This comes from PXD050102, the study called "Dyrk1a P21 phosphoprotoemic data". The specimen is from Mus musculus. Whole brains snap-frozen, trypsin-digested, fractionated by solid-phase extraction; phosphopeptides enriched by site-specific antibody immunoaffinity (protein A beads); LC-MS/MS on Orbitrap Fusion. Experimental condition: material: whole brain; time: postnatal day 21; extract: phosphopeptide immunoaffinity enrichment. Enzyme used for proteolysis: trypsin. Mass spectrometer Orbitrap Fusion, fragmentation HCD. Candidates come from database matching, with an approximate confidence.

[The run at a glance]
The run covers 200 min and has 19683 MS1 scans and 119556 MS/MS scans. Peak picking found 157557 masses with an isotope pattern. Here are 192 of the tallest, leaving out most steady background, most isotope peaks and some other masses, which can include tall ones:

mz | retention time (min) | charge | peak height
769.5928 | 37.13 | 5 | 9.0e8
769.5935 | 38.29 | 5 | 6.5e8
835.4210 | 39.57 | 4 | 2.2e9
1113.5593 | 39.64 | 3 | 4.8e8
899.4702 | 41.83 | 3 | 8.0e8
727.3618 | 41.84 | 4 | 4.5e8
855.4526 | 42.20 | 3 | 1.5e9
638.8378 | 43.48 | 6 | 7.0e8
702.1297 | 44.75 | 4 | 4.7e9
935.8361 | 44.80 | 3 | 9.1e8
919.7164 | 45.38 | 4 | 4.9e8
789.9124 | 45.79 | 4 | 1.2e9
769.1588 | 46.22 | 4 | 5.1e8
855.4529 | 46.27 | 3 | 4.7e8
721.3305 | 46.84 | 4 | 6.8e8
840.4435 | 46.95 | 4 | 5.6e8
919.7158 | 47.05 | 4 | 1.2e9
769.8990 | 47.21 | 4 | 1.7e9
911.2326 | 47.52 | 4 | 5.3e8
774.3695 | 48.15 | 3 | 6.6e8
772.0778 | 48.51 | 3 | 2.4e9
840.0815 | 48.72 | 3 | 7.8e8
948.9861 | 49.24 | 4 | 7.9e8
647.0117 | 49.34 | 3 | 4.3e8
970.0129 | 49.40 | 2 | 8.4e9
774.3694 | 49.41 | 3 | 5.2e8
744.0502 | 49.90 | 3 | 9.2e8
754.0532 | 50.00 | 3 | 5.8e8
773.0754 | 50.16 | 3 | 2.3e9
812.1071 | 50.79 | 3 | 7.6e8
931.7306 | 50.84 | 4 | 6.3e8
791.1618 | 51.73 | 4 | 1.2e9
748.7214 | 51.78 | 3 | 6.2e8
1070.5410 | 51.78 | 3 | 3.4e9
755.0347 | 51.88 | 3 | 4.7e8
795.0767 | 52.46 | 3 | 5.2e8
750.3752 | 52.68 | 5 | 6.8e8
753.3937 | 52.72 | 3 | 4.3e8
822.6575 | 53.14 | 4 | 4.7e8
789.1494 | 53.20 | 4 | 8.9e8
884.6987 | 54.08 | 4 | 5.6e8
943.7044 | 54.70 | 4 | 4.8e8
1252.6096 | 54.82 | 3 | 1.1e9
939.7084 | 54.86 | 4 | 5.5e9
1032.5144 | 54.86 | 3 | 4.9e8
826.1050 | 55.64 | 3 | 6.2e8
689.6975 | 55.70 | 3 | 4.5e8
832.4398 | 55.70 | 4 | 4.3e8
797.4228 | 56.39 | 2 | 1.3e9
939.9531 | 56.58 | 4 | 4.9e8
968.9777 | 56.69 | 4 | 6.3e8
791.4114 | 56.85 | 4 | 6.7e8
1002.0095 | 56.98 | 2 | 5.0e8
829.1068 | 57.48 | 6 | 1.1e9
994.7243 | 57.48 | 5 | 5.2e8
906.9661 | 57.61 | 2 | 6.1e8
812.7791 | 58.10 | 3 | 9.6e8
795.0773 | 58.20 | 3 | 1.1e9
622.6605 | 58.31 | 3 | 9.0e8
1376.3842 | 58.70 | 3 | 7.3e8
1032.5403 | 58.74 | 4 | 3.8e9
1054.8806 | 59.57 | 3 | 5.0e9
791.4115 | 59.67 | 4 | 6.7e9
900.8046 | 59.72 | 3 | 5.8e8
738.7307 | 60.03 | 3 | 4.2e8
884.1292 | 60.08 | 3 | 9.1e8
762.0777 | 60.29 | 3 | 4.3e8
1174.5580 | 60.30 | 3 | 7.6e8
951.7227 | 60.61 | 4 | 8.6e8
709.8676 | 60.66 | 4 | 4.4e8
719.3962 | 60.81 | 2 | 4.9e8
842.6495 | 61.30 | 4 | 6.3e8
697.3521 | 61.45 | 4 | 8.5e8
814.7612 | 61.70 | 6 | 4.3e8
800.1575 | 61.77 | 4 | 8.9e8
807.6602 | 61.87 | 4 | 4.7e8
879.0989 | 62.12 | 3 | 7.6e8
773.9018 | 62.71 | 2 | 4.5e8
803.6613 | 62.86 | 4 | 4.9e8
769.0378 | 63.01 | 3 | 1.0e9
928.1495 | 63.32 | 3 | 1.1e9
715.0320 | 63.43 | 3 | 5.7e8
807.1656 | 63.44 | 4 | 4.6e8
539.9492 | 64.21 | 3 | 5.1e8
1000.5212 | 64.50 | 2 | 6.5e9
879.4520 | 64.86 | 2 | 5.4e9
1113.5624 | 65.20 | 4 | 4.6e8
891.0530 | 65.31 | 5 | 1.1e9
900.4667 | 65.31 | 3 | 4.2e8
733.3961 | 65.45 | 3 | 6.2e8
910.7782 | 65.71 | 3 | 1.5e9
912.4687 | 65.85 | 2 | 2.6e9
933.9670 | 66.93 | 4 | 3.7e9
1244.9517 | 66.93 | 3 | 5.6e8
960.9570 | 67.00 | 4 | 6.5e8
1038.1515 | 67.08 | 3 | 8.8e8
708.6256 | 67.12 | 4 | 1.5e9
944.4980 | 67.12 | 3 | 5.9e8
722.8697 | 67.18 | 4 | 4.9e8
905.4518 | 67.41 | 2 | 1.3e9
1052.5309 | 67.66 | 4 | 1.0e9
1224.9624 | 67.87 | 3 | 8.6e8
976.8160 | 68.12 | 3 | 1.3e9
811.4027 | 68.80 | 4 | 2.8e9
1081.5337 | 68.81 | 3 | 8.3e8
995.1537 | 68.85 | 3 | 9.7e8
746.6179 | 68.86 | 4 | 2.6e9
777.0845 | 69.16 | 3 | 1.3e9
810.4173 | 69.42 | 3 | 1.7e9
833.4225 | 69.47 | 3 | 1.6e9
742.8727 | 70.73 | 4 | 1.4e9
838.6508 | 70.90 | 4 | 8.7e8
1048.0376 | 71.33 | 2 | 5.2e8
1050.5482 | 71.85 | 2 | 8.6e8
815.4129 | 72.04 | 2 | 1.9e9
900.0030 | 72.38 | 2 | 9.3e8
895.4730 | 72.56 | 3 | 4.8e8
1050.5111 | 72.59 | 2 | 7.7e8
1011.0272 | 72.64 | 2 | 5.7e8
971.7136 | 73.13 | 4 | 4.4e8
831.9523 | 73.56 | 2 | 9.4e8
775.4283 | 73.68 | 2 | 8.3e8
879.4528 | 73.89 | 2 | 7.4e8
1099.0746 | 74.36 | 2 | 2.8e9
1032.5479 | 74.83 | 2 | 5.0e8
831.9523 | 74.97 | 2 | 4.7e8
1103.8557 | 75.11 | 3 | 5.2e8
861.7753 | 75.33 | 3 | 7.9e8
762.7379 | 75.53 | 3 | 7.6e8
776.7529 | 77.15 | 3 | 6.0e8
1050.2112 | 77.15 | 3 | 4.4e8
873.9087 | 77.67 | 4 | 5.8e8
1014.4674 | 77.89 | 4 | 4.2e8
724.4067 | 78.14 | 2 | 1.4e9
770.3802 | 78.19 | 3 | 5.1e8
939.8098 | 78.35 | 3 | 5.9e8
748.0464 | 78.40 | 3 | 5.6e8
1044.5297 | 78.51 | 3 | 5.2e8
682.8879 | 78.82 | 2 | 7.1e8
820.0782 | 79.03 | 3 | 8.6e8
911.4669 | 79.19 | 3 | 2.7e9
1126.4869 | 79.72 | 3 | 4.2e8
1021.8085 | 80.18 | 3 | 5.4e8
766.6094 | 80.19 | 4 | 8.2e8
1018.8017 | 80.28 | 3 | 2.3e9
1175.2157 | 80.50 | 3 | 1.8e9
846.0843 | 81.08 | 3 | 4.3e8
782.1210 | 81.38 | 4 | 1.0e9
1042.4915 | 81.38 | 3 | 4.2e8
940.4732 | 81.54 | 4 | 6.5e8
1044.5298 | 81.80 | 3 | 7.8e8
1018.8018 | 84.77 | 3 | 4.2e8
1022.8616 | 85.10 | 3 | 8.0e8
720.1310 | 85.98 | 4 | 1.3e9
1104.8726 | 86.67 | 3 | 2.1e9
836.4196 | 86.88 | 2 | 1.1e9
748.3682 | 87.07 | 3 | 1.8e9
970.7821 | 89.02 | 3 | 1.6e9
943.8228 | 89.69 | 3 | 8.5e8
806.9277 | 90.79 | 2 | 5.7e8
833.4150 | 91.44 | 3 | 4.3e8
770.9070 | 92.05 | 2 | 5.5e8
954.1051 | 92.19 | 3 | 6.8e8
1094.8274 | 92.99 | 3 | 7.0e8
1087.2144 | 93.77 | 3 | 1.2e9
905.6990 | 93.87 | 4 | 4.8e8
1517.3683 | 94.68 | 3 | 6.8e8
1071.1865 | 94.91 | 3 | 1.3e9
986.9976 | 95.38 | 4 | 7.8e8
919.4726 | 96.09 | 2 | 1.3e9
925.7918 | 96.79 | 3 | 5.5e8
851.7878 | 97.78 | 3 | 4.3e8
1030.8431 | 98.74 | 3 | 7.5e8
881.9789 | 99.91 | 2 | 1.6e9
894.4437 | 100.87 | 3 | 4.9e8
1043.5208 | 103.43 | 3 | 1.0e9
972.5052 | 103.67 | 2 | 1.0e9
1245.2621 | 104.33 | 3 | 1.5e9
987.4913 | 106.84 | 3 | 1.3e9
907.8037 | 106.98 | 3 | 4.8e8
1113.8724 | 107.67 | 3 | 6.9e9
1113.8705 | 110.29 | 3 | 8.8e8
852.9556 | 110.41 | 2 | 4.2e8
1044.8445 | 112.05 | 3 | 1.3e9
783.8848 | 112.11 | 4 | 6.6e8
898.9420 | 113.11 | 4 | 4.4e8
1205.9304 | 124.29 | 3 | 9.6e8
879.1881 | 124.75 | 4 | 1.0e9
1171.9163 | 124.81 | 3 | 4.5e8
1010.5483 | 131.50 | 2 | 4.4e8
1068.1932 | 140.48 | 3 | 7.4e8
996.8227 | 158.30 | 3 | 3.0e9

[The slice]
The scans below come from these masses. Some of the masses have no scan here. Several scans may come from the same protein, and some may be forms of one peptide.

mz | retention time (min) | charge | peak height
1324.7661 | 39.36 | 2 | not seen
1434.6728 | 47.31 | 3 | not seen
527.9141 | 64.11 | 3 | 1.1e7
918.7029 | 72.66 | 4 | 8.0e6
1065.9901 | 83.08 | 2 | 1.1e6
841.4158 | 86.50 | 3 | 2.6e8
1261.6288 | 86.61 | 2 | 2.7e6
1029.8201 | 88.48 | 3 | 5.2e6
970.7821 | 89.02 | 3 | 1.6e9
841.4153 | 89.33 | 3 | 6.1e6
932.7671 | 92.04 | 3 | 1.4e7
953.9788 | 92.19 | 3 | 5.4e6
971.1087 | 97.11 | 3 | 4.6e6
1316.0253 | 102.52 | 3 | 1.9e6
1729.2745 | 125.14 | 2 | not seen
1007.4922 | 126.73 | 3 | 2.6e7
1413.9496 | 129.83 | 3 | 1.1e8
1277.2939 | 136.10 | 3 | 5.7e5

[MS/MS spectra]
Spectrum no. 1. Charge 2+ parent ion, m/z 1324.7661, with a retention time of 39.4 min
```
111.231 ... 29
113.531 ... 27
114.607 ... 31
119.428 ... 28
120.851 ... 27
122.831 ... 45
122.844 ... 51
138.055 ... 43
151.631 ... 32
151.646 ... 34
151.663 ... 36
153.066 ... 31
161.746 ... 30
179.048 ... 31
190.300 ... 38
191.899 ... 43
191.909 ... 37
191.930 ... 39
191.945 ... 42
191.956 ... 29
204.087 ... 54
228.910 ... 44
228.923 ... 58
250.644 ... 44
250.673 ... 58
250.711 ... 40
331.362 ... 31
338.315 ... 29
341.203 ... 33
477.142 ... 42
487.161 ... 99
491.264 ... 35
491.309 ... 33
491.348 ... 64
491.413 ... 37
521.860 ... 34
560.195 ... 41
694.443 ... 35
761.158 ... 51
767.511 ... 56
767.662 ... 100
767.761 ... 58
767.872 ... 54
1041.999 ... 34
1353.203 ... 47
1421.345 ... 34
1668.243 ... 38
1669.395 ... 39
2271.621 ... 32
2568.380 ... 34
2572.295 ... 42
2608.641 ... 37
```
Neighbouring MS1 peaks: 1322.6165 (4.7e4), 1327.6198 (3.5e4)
Ions assigned: none
Putative peptide: unknown

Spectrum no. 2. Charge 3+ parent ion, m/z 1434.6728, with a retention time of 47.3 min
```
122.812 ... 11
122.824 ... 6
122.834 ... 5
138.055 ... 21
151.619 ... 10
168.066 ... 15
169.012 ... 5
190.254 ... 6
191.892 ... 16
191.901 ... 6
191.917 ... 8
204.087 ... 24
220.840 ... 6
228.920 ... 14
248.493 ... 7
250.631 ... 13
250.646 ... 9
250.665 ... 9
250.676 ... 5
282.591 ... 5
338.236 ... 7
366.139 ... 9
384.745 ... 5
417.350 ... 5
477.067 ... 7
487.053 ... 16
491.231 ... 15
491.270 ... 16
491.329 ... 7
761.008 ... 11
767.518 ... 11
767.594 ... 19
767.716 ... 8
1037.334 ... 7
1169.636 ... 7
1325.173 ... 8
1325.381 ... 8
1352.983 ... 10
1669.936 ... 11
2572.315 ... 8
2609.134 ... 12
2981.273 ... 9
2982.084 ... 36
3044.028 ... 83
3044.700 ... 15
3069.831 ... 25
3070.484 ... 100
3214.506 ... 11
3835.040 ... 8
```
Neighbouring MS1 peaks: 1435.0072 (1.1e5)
Ions assigned: none
Putative peptide: unassigned

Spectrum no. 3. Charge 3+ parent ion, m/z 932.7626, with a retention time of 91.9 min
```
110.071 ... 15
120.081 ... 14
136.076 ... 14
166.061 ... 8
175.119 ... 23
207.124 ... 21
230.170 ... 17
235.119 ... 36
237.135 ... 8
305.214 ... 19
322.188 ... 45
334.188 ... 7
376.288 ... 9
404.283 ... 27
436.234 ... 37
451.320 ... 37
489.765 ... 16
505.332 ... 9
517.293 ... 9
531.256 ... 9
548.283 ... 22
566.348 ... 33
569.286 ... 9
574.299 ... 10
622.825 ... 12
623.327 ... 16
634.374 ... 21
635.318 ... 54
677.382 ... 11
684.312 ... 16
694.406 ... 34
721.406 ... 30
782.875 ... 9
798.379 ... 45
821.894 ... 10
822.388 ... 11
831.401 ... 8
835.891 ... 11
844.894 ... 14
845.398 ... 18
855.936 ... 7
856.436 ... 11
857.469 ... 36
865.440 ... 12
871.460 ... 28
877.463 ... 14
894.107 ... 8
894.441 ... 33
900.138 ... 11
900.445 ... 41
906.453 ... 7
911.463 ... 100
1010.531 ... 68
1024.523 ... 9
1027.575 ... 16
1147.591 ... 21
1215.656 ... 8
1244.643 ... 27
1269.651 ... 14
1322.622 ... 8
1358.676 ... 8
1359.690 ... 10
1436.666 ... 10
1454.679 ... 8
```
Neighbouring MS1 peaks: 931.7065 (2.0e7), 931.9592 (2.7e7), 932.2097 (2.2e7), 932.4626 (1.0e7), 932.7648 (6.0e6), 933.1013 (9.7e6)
Ions assigned: 175.119 [y1] | 322.188 [y2] | 548.283 [y4] | 635.318 [y5] | 798.379 [y6] | 911.463 [y7] | 1010.531 [y8] | 1147.591 [y9] | 574.299 [y9^2] | 1244.643 [y10] | 622.825 [y10^2] | 1358.676 [y11] | 404.283 [b1] | 505.332 [b2] | 634.374 [b3] | 721.406 [b4] | 531.256 [y4-NH3] | 894.441 [y7-NH3] | 877.463 [b6-H3PO4] | 1024.523 [b7-H3PO4] | 1454.679 [b12-H3PO4] | 844.894 [b14-H3PO4^2] | 376.288 [a1] | 207.124 [PH-CO internal] | 235.119 [PH internal] | 237.135 [HV internal] | 334.188 [PHV internal] | 110.071 [immonium H] | 120.081 [immonium F] | 136.076 [immonium Y] | 305.214 [whole tag] | 623.327 [y10^2+i] | 845.398 [b14-H3PO4^2+i] | 1359.690 [y11+i]
Putative peptide: [TMTpro]-VTESS[Phospho]SFSGGDNPHVLYSPEFR [0.50]; [TMTpro]-VTESSS[Phospho]FSGGDNPHVLYSPEFR [0.35]; [TMTpro]-VTESSSFS[Phospho]GGDNPHVLYSPEFR [0.10]
The peaks do not settle the modification site.

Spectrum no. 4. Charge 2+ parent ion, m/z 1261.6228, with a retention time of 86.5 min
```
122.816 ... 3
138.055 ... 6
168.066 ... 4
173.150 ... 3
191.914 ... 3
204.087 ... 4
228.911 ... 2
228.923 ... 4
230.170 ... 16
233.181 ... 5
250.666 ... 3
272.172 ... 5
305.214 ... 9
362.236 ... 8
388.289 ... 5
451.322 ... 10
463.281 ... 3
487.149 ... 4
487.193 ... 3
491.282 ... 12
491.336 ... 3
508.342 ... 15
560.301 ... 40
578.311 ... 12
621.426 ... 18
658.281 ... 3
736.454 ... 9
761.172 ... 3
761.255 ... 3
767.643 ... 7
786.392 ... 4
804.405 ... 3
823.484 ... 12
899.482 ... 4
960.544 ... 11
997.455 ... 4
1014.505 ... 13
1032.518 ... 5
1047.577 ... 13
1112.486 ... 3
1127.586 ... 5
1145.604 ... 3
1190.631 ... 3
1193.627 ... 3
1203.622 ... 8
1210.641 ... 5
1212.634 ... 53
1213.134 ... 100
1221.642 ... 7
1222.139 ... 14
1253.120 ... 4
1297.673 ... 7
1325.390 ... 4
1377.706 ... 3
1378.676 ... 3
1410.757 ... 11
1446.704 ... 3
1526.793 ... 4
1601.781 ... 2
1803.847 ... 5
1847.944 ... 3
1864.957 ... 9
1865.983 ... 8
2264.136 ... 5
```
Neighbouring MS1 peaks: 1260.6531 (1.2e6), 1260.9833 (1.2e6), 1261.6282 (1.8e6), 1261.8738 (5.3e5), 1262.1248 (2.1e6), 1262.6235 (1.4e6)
Ions assigned: 451.322 [y1] | 508.342 [y2] | 621.426 [y3] | 736.454 [y4] | 823.484 [y5] | 960.544 [y6] | 1047.577 [y7] | 1210.641 [y8] | 1297.673 [y9] | 1410.757 [y10] | 1864.957 [y14] | 362.236 [b1] | 491.282 [b2] | 658.281 [b3] | 997.455 [b6] | 1112.486 [b7] | 1847.944 [y14-NH3] | 560.301 [b3-H3PO4] | 786.392 [b5-H3PO4] | 899.482 [b6-H3PO4] | 1014.505 [b7-H3PO4] | 1127.586 [b8-H3PO4] | 1601.781 [b12-H3PO4] | 1803.847 [b14-H3PO4] | 463.281 [a2] | 1212.634 [p-H3PO4^2] | 305.214 [whole tag] | 1213.134 [p-H3PO4^2+i]
Putative peptide: [TMTpro]-GES[Phospho]PELDLSYSHSDLGK[TMTpro] [0.99]

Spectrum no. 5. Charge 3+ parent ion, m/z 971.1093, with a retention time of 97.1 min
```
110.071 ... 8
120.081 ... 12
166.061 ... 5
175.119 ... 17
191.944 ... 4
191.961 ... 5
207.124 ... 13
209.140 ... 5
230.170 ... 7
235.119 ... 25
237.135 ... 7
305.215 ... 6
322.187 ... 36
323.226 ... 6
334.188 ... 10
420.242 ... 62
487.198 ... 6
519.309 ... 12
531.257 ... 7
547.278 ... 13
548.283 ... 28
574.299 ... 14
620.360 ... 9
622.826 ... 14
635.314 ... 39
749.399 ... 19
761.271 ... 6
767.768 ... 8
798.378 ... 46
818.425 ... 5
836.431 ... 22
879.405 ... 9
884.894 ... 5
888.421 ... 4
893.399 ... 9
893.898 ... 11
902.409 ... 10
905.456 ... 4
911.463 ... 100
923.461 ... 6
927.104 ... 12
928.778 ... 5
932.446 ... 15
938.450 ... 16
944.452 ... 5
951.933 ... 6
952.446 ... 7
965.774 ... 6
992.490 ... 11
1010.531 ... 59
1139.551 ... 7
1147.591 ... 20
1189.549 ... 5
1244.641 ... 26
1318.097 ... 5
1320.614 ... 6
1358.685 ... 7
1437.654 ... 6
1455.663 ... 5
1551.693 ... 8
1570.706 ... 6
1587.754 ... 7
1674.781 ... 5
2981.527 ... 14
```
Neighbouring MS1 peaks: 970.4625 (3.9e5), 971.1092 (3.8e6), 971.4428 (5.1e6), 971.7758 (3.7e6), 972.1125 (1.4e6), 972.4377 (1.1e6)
Ions assigned: 175.119 [y1] | 322.187 [y2] | 548.283 [y4] | 635.314 [y5] | 798.378 [y6] | 911.463 [y7] | 1010.531 [y8] | 1147.591 [y9] | 574.299 [y9^2] | 1244.641 [y10] | 622.826 [y10^2] | 1358.685 [y11] | 1587.754 [y14] | 1674.781 [y15] | 420.242 [b1] | 519.309 [b2] | 531.257 [y4-NH3] | 818.425 [b5-H3PO4] | 905.456 [b6-H3PO4] | 992.490 [b7-H3PO4] | 1139.551 [b8-H3PO4] | 1455.663 [b12-H3PO4] | 902.409 [b15-H3PO4^2] | 938.450 [p-H3PO4^3] | 207.124 [PH-CO internal] | 209.140 [HV-CO internal] | 235.119 [PH internal] | 237.135 [HV internal] | 334.188 [PHV internal] | 110.071 [immonium H] | 120.081 [immonium F] | 305.215 [whole tag]
Putative peptide: [TMTpro]-N[Deamidated]VT[Phospho]ESSSFSGGDNPHVLYSPEFR [0.90]

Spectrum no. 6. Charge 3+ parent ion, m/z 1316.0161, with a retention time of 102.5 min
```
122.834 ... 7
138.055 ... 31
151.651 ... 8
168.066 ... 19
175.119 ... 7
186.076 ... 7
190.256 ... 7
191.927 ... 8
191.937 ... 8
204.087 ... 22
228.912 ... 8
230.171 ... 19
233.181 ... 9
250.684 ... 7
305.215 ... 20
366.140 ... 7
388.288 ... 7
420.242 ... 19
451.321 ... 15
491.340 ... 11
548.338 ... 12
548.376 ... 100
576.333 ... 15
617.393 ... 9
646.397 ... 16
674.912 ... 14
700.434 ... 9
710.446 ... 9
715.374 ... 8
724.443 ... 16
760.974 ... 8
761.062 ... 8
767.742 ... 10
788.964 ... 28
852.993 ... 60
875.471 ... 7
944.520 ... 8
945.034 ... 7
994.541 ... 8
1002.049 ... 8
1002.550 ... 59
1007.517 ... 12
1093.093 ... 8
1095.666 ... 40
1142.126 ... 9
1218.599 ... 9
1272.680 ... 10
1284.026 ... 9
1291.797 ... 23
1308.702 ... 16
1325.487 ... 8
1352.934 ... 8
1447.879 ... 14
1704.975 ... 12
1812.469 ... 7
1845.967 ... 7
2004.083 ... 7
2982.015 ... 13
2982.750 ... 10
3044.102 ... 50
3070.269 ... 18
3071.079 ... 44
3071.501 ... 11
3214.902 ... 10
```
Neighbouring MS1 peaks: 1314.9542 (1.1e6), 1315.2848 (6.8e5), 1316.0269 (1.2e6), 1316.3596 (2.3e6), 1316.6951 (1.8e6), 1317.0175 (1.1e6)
Ions assigned: 451.321 [y1] | 548.376 [y2] | 715.374 [y3] | 420.242 [b1] | 576.333 [b3] | 1095.666 [b5] | 548.338 [b5^2] | 1291.797 [b7] | 646.397 [b7^2] | 674.912 [b8^2] | 1447.879 [b9] | 724.443 [b9^2] | 788.964 [b10^2] | 1704.975 [b11] | 852.993 [b11^2] | 945.034 [b13^2] | 2004.083 [b14] | 1002.550 [b14^2] | 1272.680 [b19^2] | 617.393 [y3-H3PO4] | 1007.517 [y6-H3PO4] | 1093.093 [b16-NH3^2] | 1142.126 [b17-H2O^2] | 305.215 [whole tag]
Putative peptide: [TMTpro]-DGVSK[TMTpro]PVGVEQPSDPTVQDALLDQM[Oxidation]S[Phospho]PK[TMTpro] [0.99]

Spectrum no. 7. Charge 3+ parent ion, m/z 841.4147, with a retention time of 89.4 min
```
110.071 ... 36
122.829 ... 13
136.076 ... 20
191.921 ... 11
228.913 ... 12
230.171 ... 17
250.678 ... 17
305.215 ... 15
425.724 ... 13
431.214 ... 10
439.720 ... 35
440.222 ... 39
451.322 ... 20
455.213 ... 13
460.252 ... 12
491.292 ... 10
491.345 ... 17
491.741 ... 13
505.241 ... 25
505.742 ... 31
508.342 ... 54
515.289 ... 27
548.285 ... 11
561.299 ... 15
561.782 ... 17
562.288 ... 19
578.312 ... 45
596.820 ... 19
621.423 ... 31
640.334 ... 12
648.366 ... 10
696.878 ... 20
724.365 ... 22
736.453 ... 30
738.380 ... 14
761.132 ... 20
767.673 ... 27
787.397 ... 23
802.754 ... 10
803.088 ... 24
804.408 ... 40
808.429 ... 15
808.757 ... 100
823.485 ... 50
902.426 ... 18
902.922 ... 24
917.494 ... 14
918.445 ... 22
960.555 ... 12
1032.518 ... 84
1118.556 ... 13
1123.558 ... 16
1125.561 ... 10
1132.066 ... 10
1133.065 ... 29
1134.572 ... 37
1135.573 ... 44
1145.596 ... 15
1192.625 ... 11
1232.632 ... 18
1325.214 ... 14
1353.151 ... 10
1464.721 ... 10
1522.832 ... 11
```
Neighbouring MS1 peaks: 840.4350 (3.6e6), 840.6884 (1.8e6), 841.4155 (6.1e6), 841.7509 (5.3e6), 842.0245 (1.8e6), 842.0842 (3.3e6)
Same neutral mass as scan 4, in a different charge state, but 3 min later. A modification may sit on another residue here, which would move the fragments between the two sites. Shared peaks include that scan's y1, y2, y3, y4, y5 and y6.
Ions assigned: 451.322 [y1] | 508.342 [y2] | 621.423 [y3] | 736.453 [y4] | 823.485 [y5] | 960.555 [y6] | 578.312 [b3] | 804.408 [b5] | 917.494 [b6] | 1032.518 [b7] | 1145.596 [b8] | 1232.632 [b9] | 515.289 [y7-H3PO4^2] | 1192.625 [y8-H3PO4] | 596.820 [y8-H3PO4^2] | 640.334 [y9-H3PO4^2] | 696.878 [y10-H3PO4^2] | 1464.721 [b11-H3PO4] | 902.426 [b14-H3PO4^2] | 808.757 [p-H3PO4^3] | 455.213 [PELD internal] | 110.071 [immonium H] | 136.076 [immonium Y] | 305.215 [whole tag] | 902.922 [b14-H3PO4^2+i]
Putative peptide: [TMTpro]-GESPELDLSYS[Phospho]HSDLGK[TMTpro] [0.99]

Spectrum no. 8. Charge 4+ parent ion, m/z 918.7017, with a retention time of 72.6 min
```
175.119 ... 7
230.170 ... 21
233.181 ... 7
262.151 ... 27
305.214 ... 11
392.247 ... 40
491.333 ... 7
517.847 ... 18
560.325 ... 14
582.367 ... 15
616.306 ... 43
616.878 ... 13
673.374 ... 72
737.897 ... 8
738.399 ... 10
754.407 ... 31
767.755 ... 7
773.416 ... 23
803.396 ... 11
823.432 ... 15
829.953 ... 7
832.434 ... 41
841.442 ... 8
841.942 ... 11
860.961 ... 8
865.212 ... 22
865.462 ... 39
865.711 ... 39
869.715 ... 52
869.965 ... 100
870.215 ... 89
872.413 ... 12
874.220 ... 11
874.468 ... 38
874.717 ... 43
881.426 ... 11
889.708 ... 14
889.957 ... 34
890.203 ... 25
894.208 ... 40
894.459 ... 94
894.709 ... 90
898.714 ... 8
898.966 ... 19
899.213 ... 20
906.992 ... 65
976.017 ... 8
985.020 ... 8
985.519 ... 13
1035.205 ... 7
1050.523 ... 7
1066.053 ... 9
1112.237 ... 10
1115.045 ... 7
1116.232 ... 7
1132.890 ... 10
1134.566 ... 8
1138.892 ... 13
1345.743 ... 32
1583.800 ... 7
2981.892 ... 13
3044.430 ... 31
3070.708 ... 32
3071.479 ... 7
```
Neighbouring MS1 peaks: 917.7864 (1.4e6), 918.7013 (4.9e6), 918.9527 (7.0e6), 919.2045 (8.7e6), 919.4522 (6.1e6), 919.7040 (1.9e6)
Ions assigned: 175.119 [y1] | 262.151 [y2] | 616.306 [y5] | 560.325 [y7^2] | 1345.743 [y9] | 673.374 [y9^2] | 737.897 [y10^2] | 773.416 [y11^2] | 829.953 [y12^2] | 906.992 [y14^2] | 392.247 [b1] | 517.847 [b4^2] | 582.367 [b5^2] | 803.396 [b8^2] | 985.020 [y16-H3PO4^2] | 616.878 [b6-H3PO4^2] | 754.407 [b8-H3PO4^2] | 881.426 [b10-H3PO4^2] | 1050.523 [b14-H3PO4^2] | 1115.045 [b15-H3PO4^2] | 894.208 [p-H3PO4^4] | 305.214 [whole tag] | 738.399 [y10^2+i] | 894.459 [p-H3PO4^4+i] | 894.709 [p-H3PO4^4+2i] | 985.519 [y16-H3PO4^2+i]
Putative peptide: [TMTpro]-SPLK[TMTpro]ES[Phospho]C[Carbamidomethyl]DSS[Phospho]PGLAEPEAK[TMTpro]PQESR [0.80]; [TMTpro]-SPLK[TMTpro]ES[Phospho]C[Carbamidomethyl]DS[Phospho]SPGLAEPEAK[TMTpro]PQESR [0.15]
The peaks do not settle the modification site.

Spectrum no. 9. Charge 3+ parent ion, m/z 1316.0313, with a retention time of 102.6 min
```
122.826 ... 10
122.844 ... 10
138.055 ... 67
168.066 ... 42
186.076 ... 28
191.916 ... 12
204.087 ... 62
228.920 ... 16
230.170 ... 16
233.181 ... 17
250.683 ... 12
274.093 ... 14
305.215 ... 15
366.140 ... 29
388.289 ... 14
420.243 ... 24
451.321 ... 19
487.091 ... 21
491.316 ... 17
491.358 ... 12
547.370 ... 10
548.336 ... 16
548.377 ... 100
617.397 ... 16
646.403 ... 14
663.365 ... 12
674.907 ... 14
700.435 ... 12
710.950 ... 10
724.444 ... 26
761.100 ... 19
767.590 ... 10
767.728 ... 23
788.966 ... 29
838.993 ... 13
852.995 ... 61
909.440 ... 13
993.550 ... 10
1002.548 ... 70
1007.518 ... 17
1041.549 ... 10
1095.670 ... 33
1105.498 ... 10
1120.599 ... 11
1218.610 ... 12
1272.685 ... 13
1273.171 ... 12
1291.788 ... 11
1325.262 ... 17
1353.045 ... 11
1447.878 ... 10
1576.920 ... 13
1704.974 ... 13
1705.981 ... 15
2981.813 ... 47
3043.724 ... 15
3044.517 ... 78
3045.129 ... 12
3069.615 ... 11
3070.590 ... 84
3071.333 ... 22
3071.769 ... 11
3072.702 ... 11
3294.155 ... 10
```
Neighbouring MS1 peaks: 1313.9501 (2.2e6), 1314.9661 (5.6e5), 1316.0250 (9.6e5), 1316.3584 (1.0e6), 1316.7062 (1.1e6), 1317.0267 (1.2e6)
The same precursor as scan 6 and at about the same time. Shared peaks include that scan's b9^2, b10^2, b11, b11^2, b14^2, b19^2, y1 and y2.
Ions assigned: 451.321 [y1] | 548.377 [y2] | 1105.498 [y6] | 420.243 [b1] | 663.365 [b4] | 1095.670 [b5] | 548.336 [b5^2] | 1291.788 [b7] | 646.403 [b7^2] | 674.907 [b8^2] | 1447.878 [b9] | 724.444 [b9^2] | 1576.920 [b10] | 788.966 [b10^2] | 1704.974 [b11] | 852.995 [b11^2] | 1002.548 [b14^2] | 1272.685 [b19^2] | 617.397 [y3-H3PO4] | 1007.518 [y6-H3PO4] | 1120.599 [y7-H3PO4] | 993.550 [b14-H2O^2] | 305.215 [whole tag] | 1705.981 [b11+i]
Putative peptide: [TMTpro]-DGVSK[TMTpro]PVGVEQPSDPTVQDALLDQM[Oxidation]S[Phospho]PK[TMTpro] [0.90]

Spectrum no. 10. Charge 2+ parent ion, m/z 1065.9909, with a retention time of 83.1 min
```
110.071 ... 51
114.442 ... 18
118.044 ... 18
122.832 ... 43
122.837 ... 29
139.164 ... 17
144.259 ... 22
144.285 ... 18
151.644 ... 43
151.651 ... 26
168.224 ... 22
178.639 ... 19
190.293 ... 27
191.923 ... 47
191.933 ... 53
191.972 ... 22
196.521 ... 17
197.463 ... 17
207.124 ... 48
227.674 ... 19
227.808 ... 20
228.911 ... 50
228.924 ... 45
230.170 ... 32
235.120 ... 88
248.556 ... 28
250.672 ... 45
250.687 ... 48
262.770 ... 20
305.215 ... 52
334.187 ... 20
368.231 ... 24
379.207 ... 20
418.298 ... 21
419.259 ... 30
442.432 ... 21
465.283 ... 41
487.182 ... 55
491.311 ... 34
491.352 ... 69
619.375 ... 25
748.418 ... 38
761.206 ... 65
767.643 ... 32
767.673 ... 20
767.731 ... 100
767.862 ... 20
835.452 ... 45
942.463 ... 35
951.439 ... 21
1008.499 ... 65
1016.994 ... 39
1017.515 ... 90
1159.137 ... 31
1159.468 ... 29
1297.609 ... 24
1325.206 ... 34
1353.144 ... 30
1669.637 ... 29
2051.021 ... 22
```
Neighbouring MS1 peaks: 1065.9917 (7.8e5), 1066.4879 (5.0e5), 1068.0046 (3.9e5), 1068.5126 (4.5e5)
Ions assigned: 368.231 [y3] | 465.283 [y4] | 419.259 [b1] | 619.375 [b3] | 748.418 [b4] | 835.452 [b5] | 1016.994 [p-H3PO4^2] | 110.071 [immonium H] | 305.215 [whole tag]
Putative peptide: [TMTpro]-NVTESS[Phospho]SFSGGDNPHVL [0.40]; [TMTpro]-NVTESSS[Phospho]FSGGDNPHVL [0.30]; [TMTpro]-NVTESSSFS[Phospho]GGDNPHVL [0.15]
The peaks do not settle the modification site.

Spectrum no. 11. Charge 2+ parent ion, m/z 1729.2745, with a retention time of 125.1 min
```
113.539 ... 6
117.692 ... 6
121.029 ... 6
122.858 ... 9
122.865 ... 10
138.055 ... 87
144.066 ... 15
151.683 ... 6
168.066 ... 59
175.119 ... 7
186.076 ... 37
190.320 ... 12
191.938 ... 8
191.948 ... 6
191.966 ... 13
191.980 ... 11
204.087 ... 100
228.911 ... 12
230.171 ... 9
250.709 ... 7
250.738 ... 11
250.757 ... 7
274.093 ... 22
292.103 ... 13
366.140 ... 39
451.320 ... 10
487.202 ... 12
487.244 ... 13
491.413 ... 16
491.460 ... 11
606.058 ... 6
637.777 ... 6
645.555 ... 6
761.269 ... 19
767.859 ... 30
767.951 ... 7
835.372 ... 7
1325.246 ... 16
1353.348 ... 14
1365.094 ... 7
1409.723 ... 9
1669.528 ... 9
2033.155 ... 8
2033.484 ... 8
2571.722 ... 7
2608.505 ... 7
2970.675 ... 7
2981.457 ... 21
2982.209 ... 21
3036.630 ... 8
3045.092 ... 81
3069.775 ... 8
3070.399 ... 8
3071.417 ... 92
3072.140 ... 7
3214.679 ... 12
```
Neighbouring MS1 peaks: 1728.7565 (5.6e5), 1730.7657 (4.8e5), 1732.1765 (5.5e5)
Ions assigned: none
Putative peptide: no peptide assigned

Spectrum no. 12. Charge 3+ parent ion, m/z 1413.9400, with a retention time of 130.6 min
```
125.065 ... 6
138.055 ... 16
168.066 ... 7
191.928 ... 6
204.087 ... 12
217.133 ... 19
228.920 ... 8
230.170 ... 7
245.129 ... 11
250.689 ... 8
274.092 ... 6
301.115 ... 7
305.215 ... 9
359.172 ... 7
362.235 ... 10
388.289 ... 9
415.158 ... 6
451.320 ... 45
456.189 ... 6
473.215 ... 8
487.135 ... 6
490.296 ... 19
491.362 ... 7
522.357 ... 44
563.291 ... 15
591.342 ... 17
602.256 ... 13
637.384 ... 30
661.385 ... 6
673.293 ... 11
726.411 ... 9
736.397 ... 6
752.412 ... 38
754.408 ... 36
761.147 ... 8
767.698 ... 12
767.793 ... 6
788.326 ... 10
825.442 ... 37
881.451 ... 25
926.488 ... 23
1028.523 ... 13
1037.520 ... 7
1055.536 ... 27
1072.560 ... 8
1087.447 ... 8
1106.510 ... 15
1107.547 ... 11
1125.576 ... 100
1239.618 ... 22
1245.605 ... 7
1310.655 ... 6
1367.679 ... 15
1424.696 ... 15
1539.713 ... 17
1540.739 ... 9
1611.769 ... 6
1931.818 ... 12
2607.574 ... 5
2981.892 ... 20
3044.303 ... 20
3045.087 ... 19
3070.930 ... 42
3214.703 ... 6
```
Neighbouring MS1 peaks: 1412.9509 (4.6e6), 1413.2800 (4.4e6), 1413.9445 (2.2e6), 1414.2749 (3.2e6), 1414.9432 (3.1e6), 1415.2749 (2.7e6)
Ions assigned: none
Putative peptide: not identified

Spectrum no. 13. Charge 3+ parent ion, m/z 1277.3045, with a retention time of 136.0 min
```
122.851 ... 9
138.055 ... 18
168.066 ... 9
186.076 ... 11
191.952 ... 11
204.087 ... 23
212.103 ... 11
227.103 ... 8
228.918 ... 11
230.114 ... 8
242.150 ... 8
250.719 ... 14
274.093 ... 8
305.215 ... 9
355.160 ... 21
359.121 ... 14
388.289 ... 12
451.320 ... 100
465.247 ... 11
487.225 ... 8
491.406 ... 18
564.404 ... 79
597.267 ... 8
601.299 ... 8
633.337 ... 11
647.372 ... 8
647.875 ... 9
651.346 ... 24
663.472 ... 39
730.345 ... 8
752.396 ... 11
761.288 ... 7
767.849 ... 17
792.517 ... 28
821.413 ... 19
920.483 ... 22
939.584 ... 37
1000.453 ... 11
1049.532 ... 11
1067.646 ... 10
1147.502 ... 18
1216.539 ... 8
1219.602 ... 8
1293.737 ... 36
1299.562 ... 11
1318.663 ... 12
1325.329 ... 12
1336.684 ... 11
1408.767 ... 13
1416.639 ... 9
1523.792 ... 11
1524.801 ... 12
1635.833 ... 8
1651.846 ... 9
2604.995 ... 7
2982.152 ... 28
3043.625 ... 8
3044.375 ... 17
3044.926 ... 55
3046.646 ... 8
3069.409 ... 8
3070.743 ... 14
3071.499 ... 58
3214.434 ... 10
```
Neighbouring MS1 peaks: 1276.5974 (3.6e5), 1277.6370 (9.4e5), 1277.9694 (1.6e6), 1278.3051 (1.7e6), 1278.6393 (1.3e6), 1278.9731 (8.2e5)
Ions assigned: none
Putative peptide: unassigned

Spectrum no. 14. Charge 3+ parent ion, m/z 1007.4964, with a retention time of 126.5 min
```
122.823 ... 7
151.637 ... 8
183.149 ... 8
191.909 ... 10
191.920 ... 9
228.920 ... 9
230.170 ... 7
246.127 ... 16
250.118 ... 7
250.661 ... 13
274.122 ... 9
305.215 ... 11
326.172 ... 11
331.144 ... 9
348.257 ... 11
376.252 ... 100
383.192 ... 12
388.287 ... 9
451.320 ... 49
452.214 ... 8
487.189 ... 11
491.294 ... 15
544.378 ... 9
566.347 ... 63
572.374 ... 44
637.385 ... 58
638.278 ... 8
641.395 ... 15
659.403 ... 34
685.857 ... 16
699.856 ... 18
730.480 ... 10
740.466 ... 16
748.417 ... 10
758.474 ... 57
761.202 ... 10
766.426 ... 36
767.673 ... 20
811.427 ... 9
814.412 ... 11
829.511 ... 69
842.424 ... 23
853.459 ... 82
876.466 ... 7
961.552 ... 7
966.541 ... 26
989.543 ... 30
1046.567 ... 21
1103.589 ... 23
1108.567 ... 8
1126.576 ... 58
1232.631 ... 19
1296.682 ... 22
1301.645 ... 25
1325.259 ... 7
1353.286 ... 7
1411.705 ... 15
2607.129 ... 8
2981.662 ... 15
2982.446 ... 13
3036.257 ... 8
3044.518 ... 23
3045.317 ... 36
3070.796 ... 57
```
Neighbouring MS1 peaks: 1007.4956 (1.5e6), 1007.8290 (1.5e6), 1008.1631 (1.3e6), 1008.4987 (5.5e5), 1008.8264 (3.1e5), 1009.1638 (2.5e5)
Ions assigned: 451.320 [y1] | 566.347 [y2] | 637.385 [y3] | 766.426 [y4] | 853.459 [y5] | 966.541 [y6] | 1126.576 [y7] | 1296.682 [y9] | 1411.705 [y10] | 811.427 [y12^2] | 376.252 [b1] | 572.374 [b3] | 659.403 [b4] | 758.474 [b5] | 829.511 [b6] | 989.543 [b7] | 1046.567 [b8] | 1103.589 [b9] | 1232.631 [b10] | 748.417 [y4-H2O] | 1108.567 [y7-H2O] | 641.395 [b4-H2O] | 740.466 [b5-H2O] | 1301.645 [b11-H3PO4] | 348.257 [a1] | 544.378 [a3] | 730.480 [a5] | 961.552 [a7] | 246.127 [IC[Carbamidomethyl]-CO internal] | 274.122 [IC[Carbamidomethyl] internal] | 326.172 [PLD internal] | 331.144 [VAC[Carbamidomethyl] internal] | 383.192 [PLDG internal] | 305.215 [whole tag]
Putative peptide: [TMTpro]-APVSVAC[Carbamidomethyl]GGES[Phospho]PLDGIC[Carbamidomethyl]LSEADK[TMTpro] [0.99]

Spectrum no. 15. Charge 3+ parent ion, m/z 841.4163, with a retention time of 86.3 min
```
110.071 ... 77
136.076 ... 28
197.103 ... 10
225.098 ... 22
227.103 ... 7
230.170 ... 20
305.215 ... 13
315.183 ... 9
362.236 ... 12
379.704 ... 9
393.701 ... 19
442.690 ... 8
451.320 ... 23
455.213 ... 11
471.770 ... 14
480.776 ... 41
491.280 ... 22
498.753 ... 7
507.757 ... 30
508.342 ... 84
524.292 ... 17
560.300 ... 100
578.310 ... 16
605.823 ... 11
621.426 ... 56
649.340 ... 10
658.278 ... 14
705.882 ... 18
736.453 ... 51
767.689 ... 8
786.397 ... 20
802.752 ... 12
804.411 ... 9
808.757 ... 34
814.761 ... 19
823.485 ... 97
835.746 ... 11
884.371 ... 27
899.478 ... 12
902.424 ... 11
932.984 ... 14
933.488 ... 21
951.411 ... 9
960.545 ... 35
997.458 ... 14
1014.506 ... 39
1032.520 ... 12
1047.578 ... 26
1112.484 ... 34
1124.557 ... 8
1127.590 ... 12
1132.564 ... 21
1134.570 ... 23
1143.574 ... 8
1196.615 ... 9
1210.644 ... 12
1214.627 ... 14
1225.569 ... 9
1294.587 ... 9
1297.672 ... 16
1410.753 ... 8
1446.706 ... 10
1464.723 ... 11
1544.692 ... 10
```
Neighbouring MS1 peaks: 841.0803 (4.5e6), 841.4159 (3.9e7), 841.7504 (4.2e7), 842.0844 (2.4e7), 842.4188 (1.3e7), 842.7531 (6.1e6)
Same neutral mass as scan 4, at another charge and at about the same time. The peaks in common include that scan's y3, y4, y5, y6, y7, y8, y9 and y10.
Ions assigned: 451.320 [y1] | 508.342 [y2] | 621.426 [y3] | 736.453 [y4] | 823.485 [y5] | 960.545 [y6] | 480.776 [y6^2] | 1047.578 [y7] | 524.292 [y7^2] | 1210.644 [y8] | 605.823 [y8^2] | 1297.672 [y9] | 649.340 [y9^2] | 1410.753 [y10] | 705.882 [y10^2] | 932.984 [y14^2] | 362.236 [b1] | 491.280 [b2] | 658.278 [b3] | 884.371 [b5] | 997.458 [b6] | 1112.484 [b7] | 1225.569 [b8] | 951.411 [b14^2] | 471.770 [y6-H2O^2] | 560.300 [b3-H3PO4] | 786.397 [b5-H3PO4] | 899.478 [b6-H3PO4] | 1014.506 [b7-H3PO4] | 1127.590 [b8-H3PO4] | 1214.627 [b9-H3PO4] | 1294.587 [b9-H2O] | 1464.723 [b11-H3PO4] | 1544.692 [b11-H2O] | 902.424 [b14-H3PO4^2] | 808.757 [p-H3PO4^3] | 835.746 [p-NH3^3] | 197.103 [SH-CO internal] | 225.098 [SH internal] | 227.103 [PE internal] | 455.213 [PELD internal] | 110.071 [immonium H] | 136.076 [immonium Y] | 305.215 [whole tag] | 933.488 [y14^2+i]
Putative peptide: [TMTpro]-GES[Phospho]PELDLSYSHSDLGK[TMTpro] [0.99]

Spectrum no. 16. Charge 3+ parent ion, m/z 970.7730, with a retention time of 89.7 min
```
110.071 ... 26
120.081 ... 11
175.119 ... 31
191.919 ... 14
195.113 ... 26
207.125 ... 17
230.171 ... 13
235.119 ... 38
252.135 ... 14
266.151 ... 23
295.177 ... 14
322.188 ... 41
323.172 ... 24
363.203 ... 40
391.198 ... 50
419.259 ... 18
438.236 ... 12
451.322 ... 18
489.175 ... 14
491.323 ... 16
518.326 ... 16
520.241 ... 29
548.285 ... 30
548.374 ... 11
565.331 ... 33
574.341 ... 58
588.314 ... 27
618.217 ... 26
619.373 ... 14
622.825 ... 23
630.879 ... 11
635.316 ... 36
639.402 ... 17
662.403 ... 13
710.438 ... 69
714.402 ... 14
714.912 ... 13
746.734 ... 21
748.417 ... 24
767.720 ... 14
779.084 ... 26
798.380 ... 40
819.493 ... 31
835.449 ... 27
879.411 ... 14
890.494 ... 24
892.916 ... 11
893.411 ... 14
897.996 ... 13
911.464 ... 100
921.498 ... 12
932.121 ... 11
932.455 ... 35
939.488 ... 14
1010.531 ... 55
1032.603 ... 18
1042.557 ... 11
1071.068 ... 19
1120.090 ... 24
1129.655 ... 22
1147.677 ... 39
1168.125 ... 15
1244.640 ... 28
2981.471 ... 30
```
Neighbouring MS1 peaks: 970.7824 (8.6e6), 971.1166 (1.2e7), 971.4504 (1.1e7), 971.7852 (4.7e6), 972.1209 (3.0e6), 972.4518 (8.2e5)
Ions assigned: 175.119 [y1] | 322.188 [y2] | 548.285 [y4] | 635.316 [y5] | 798.380 [y6] | 911.464 [y7] | 1010.531 [y8] | 1244.640 [y10] | 622.825 [y10^2] | 419.259 [b1] | 518.326 [b2] | 619.373 [b3] | 748.417 [b4] | 835.449 [b5] | 110.071 [immonium H] | 120.081 [immonium F]
Putative peptide: [TMTpro]-NVTESS[Phospho]SFSGGDNPHVLYSPEFR [0.50]; [TMTpro]-NVTESSS[Phospho]FSGGDNPHVLYSPEFR [0.30]; [TMTpro]-NVTESSSFS[Phospho]GGDNPHVLYSPEFR [0.05]; something unlisted [0.15]
The peaks do not settle the modification site.

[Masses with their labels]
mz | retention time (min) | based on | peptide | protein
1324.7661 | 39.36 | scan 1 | not assigned | -
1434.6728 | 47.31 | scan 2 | not assigned | -
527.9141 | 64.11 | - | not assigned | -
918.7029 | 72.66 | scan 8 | [TMTpro]-SPLK[TMTpro]ES[Phospho]C[Carbamidomethyl]DSS[Phospho]PGLAEPEAK[TMTpro]PQESR (site uncertain) | Tacc1
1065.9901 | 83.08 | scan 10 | [TMTpro]-NVTESS[Phospho]SFSGGDNPHVL (site uncertain) | Mag
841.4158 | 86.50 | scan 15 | [TMTpro]-GES[Phospho]PELDLSYSHSDLGK[TMTpro] | Mag
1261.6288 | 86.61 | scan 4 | [TMTpro]-GES[Phospho]PELDLSYSHSDLGK[TMTpro] | Mag
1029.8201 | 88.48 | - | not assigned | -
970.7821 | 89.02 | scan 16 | [TMTpro]-NVTESS[Phospho]SFSGGDNPHVLYSPEFR (site uncertain) | Mag
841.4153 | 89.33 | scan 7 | [TMTpro]-GESPELDLSYS[Phospho]HSDLGK[TMTpro] | Mag
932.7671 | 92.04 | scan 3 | [TMTpro]-VTESS[Phospho]SFSGGDNPHVLYSPEFR (site uncertain) | Mag
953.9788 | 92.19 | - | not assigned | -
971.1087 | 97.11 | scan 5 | [TMTpro]-N[Deamidated]VT[Phospho]ESSSFSGGDNPHVLYSPEFR | Mag
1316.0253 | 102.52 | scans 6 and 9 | [TMTpro]-DGVSK[TMTpro]PVGVEQPSDPTVQDALLDQM[Oxidation]S[Phospho]PK[TMTpro] | Tacc1
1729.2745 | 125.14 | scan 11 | not assigned | -
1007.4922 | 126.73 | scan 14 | [TMTpro]-APVSVAC[Carbamidomethyl]GGES[Phospho]PLDGIC[Carbamidomethyl]LSEADK[TMTpro] | Tacc1
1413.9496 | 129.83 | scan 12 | not assigned | -
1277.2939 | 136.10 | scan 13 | not assigned | -

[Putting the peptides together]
- Scans 3, 4, 5, 7, 10, 15 and 16: 4 peptides of Myelin-associated glycoprotein (Mag, P20917). These scans cover residues 541-563 and 589-605 of its 627 residues.
- Scans 6, 8, 9 and 14: 3 peptides of Transforming acidic coiled-coil-containing protein 1 (Tacc1, Q6Y685). These scans cover residues 73-96, 351-378 and 550-572 of its 774 residues.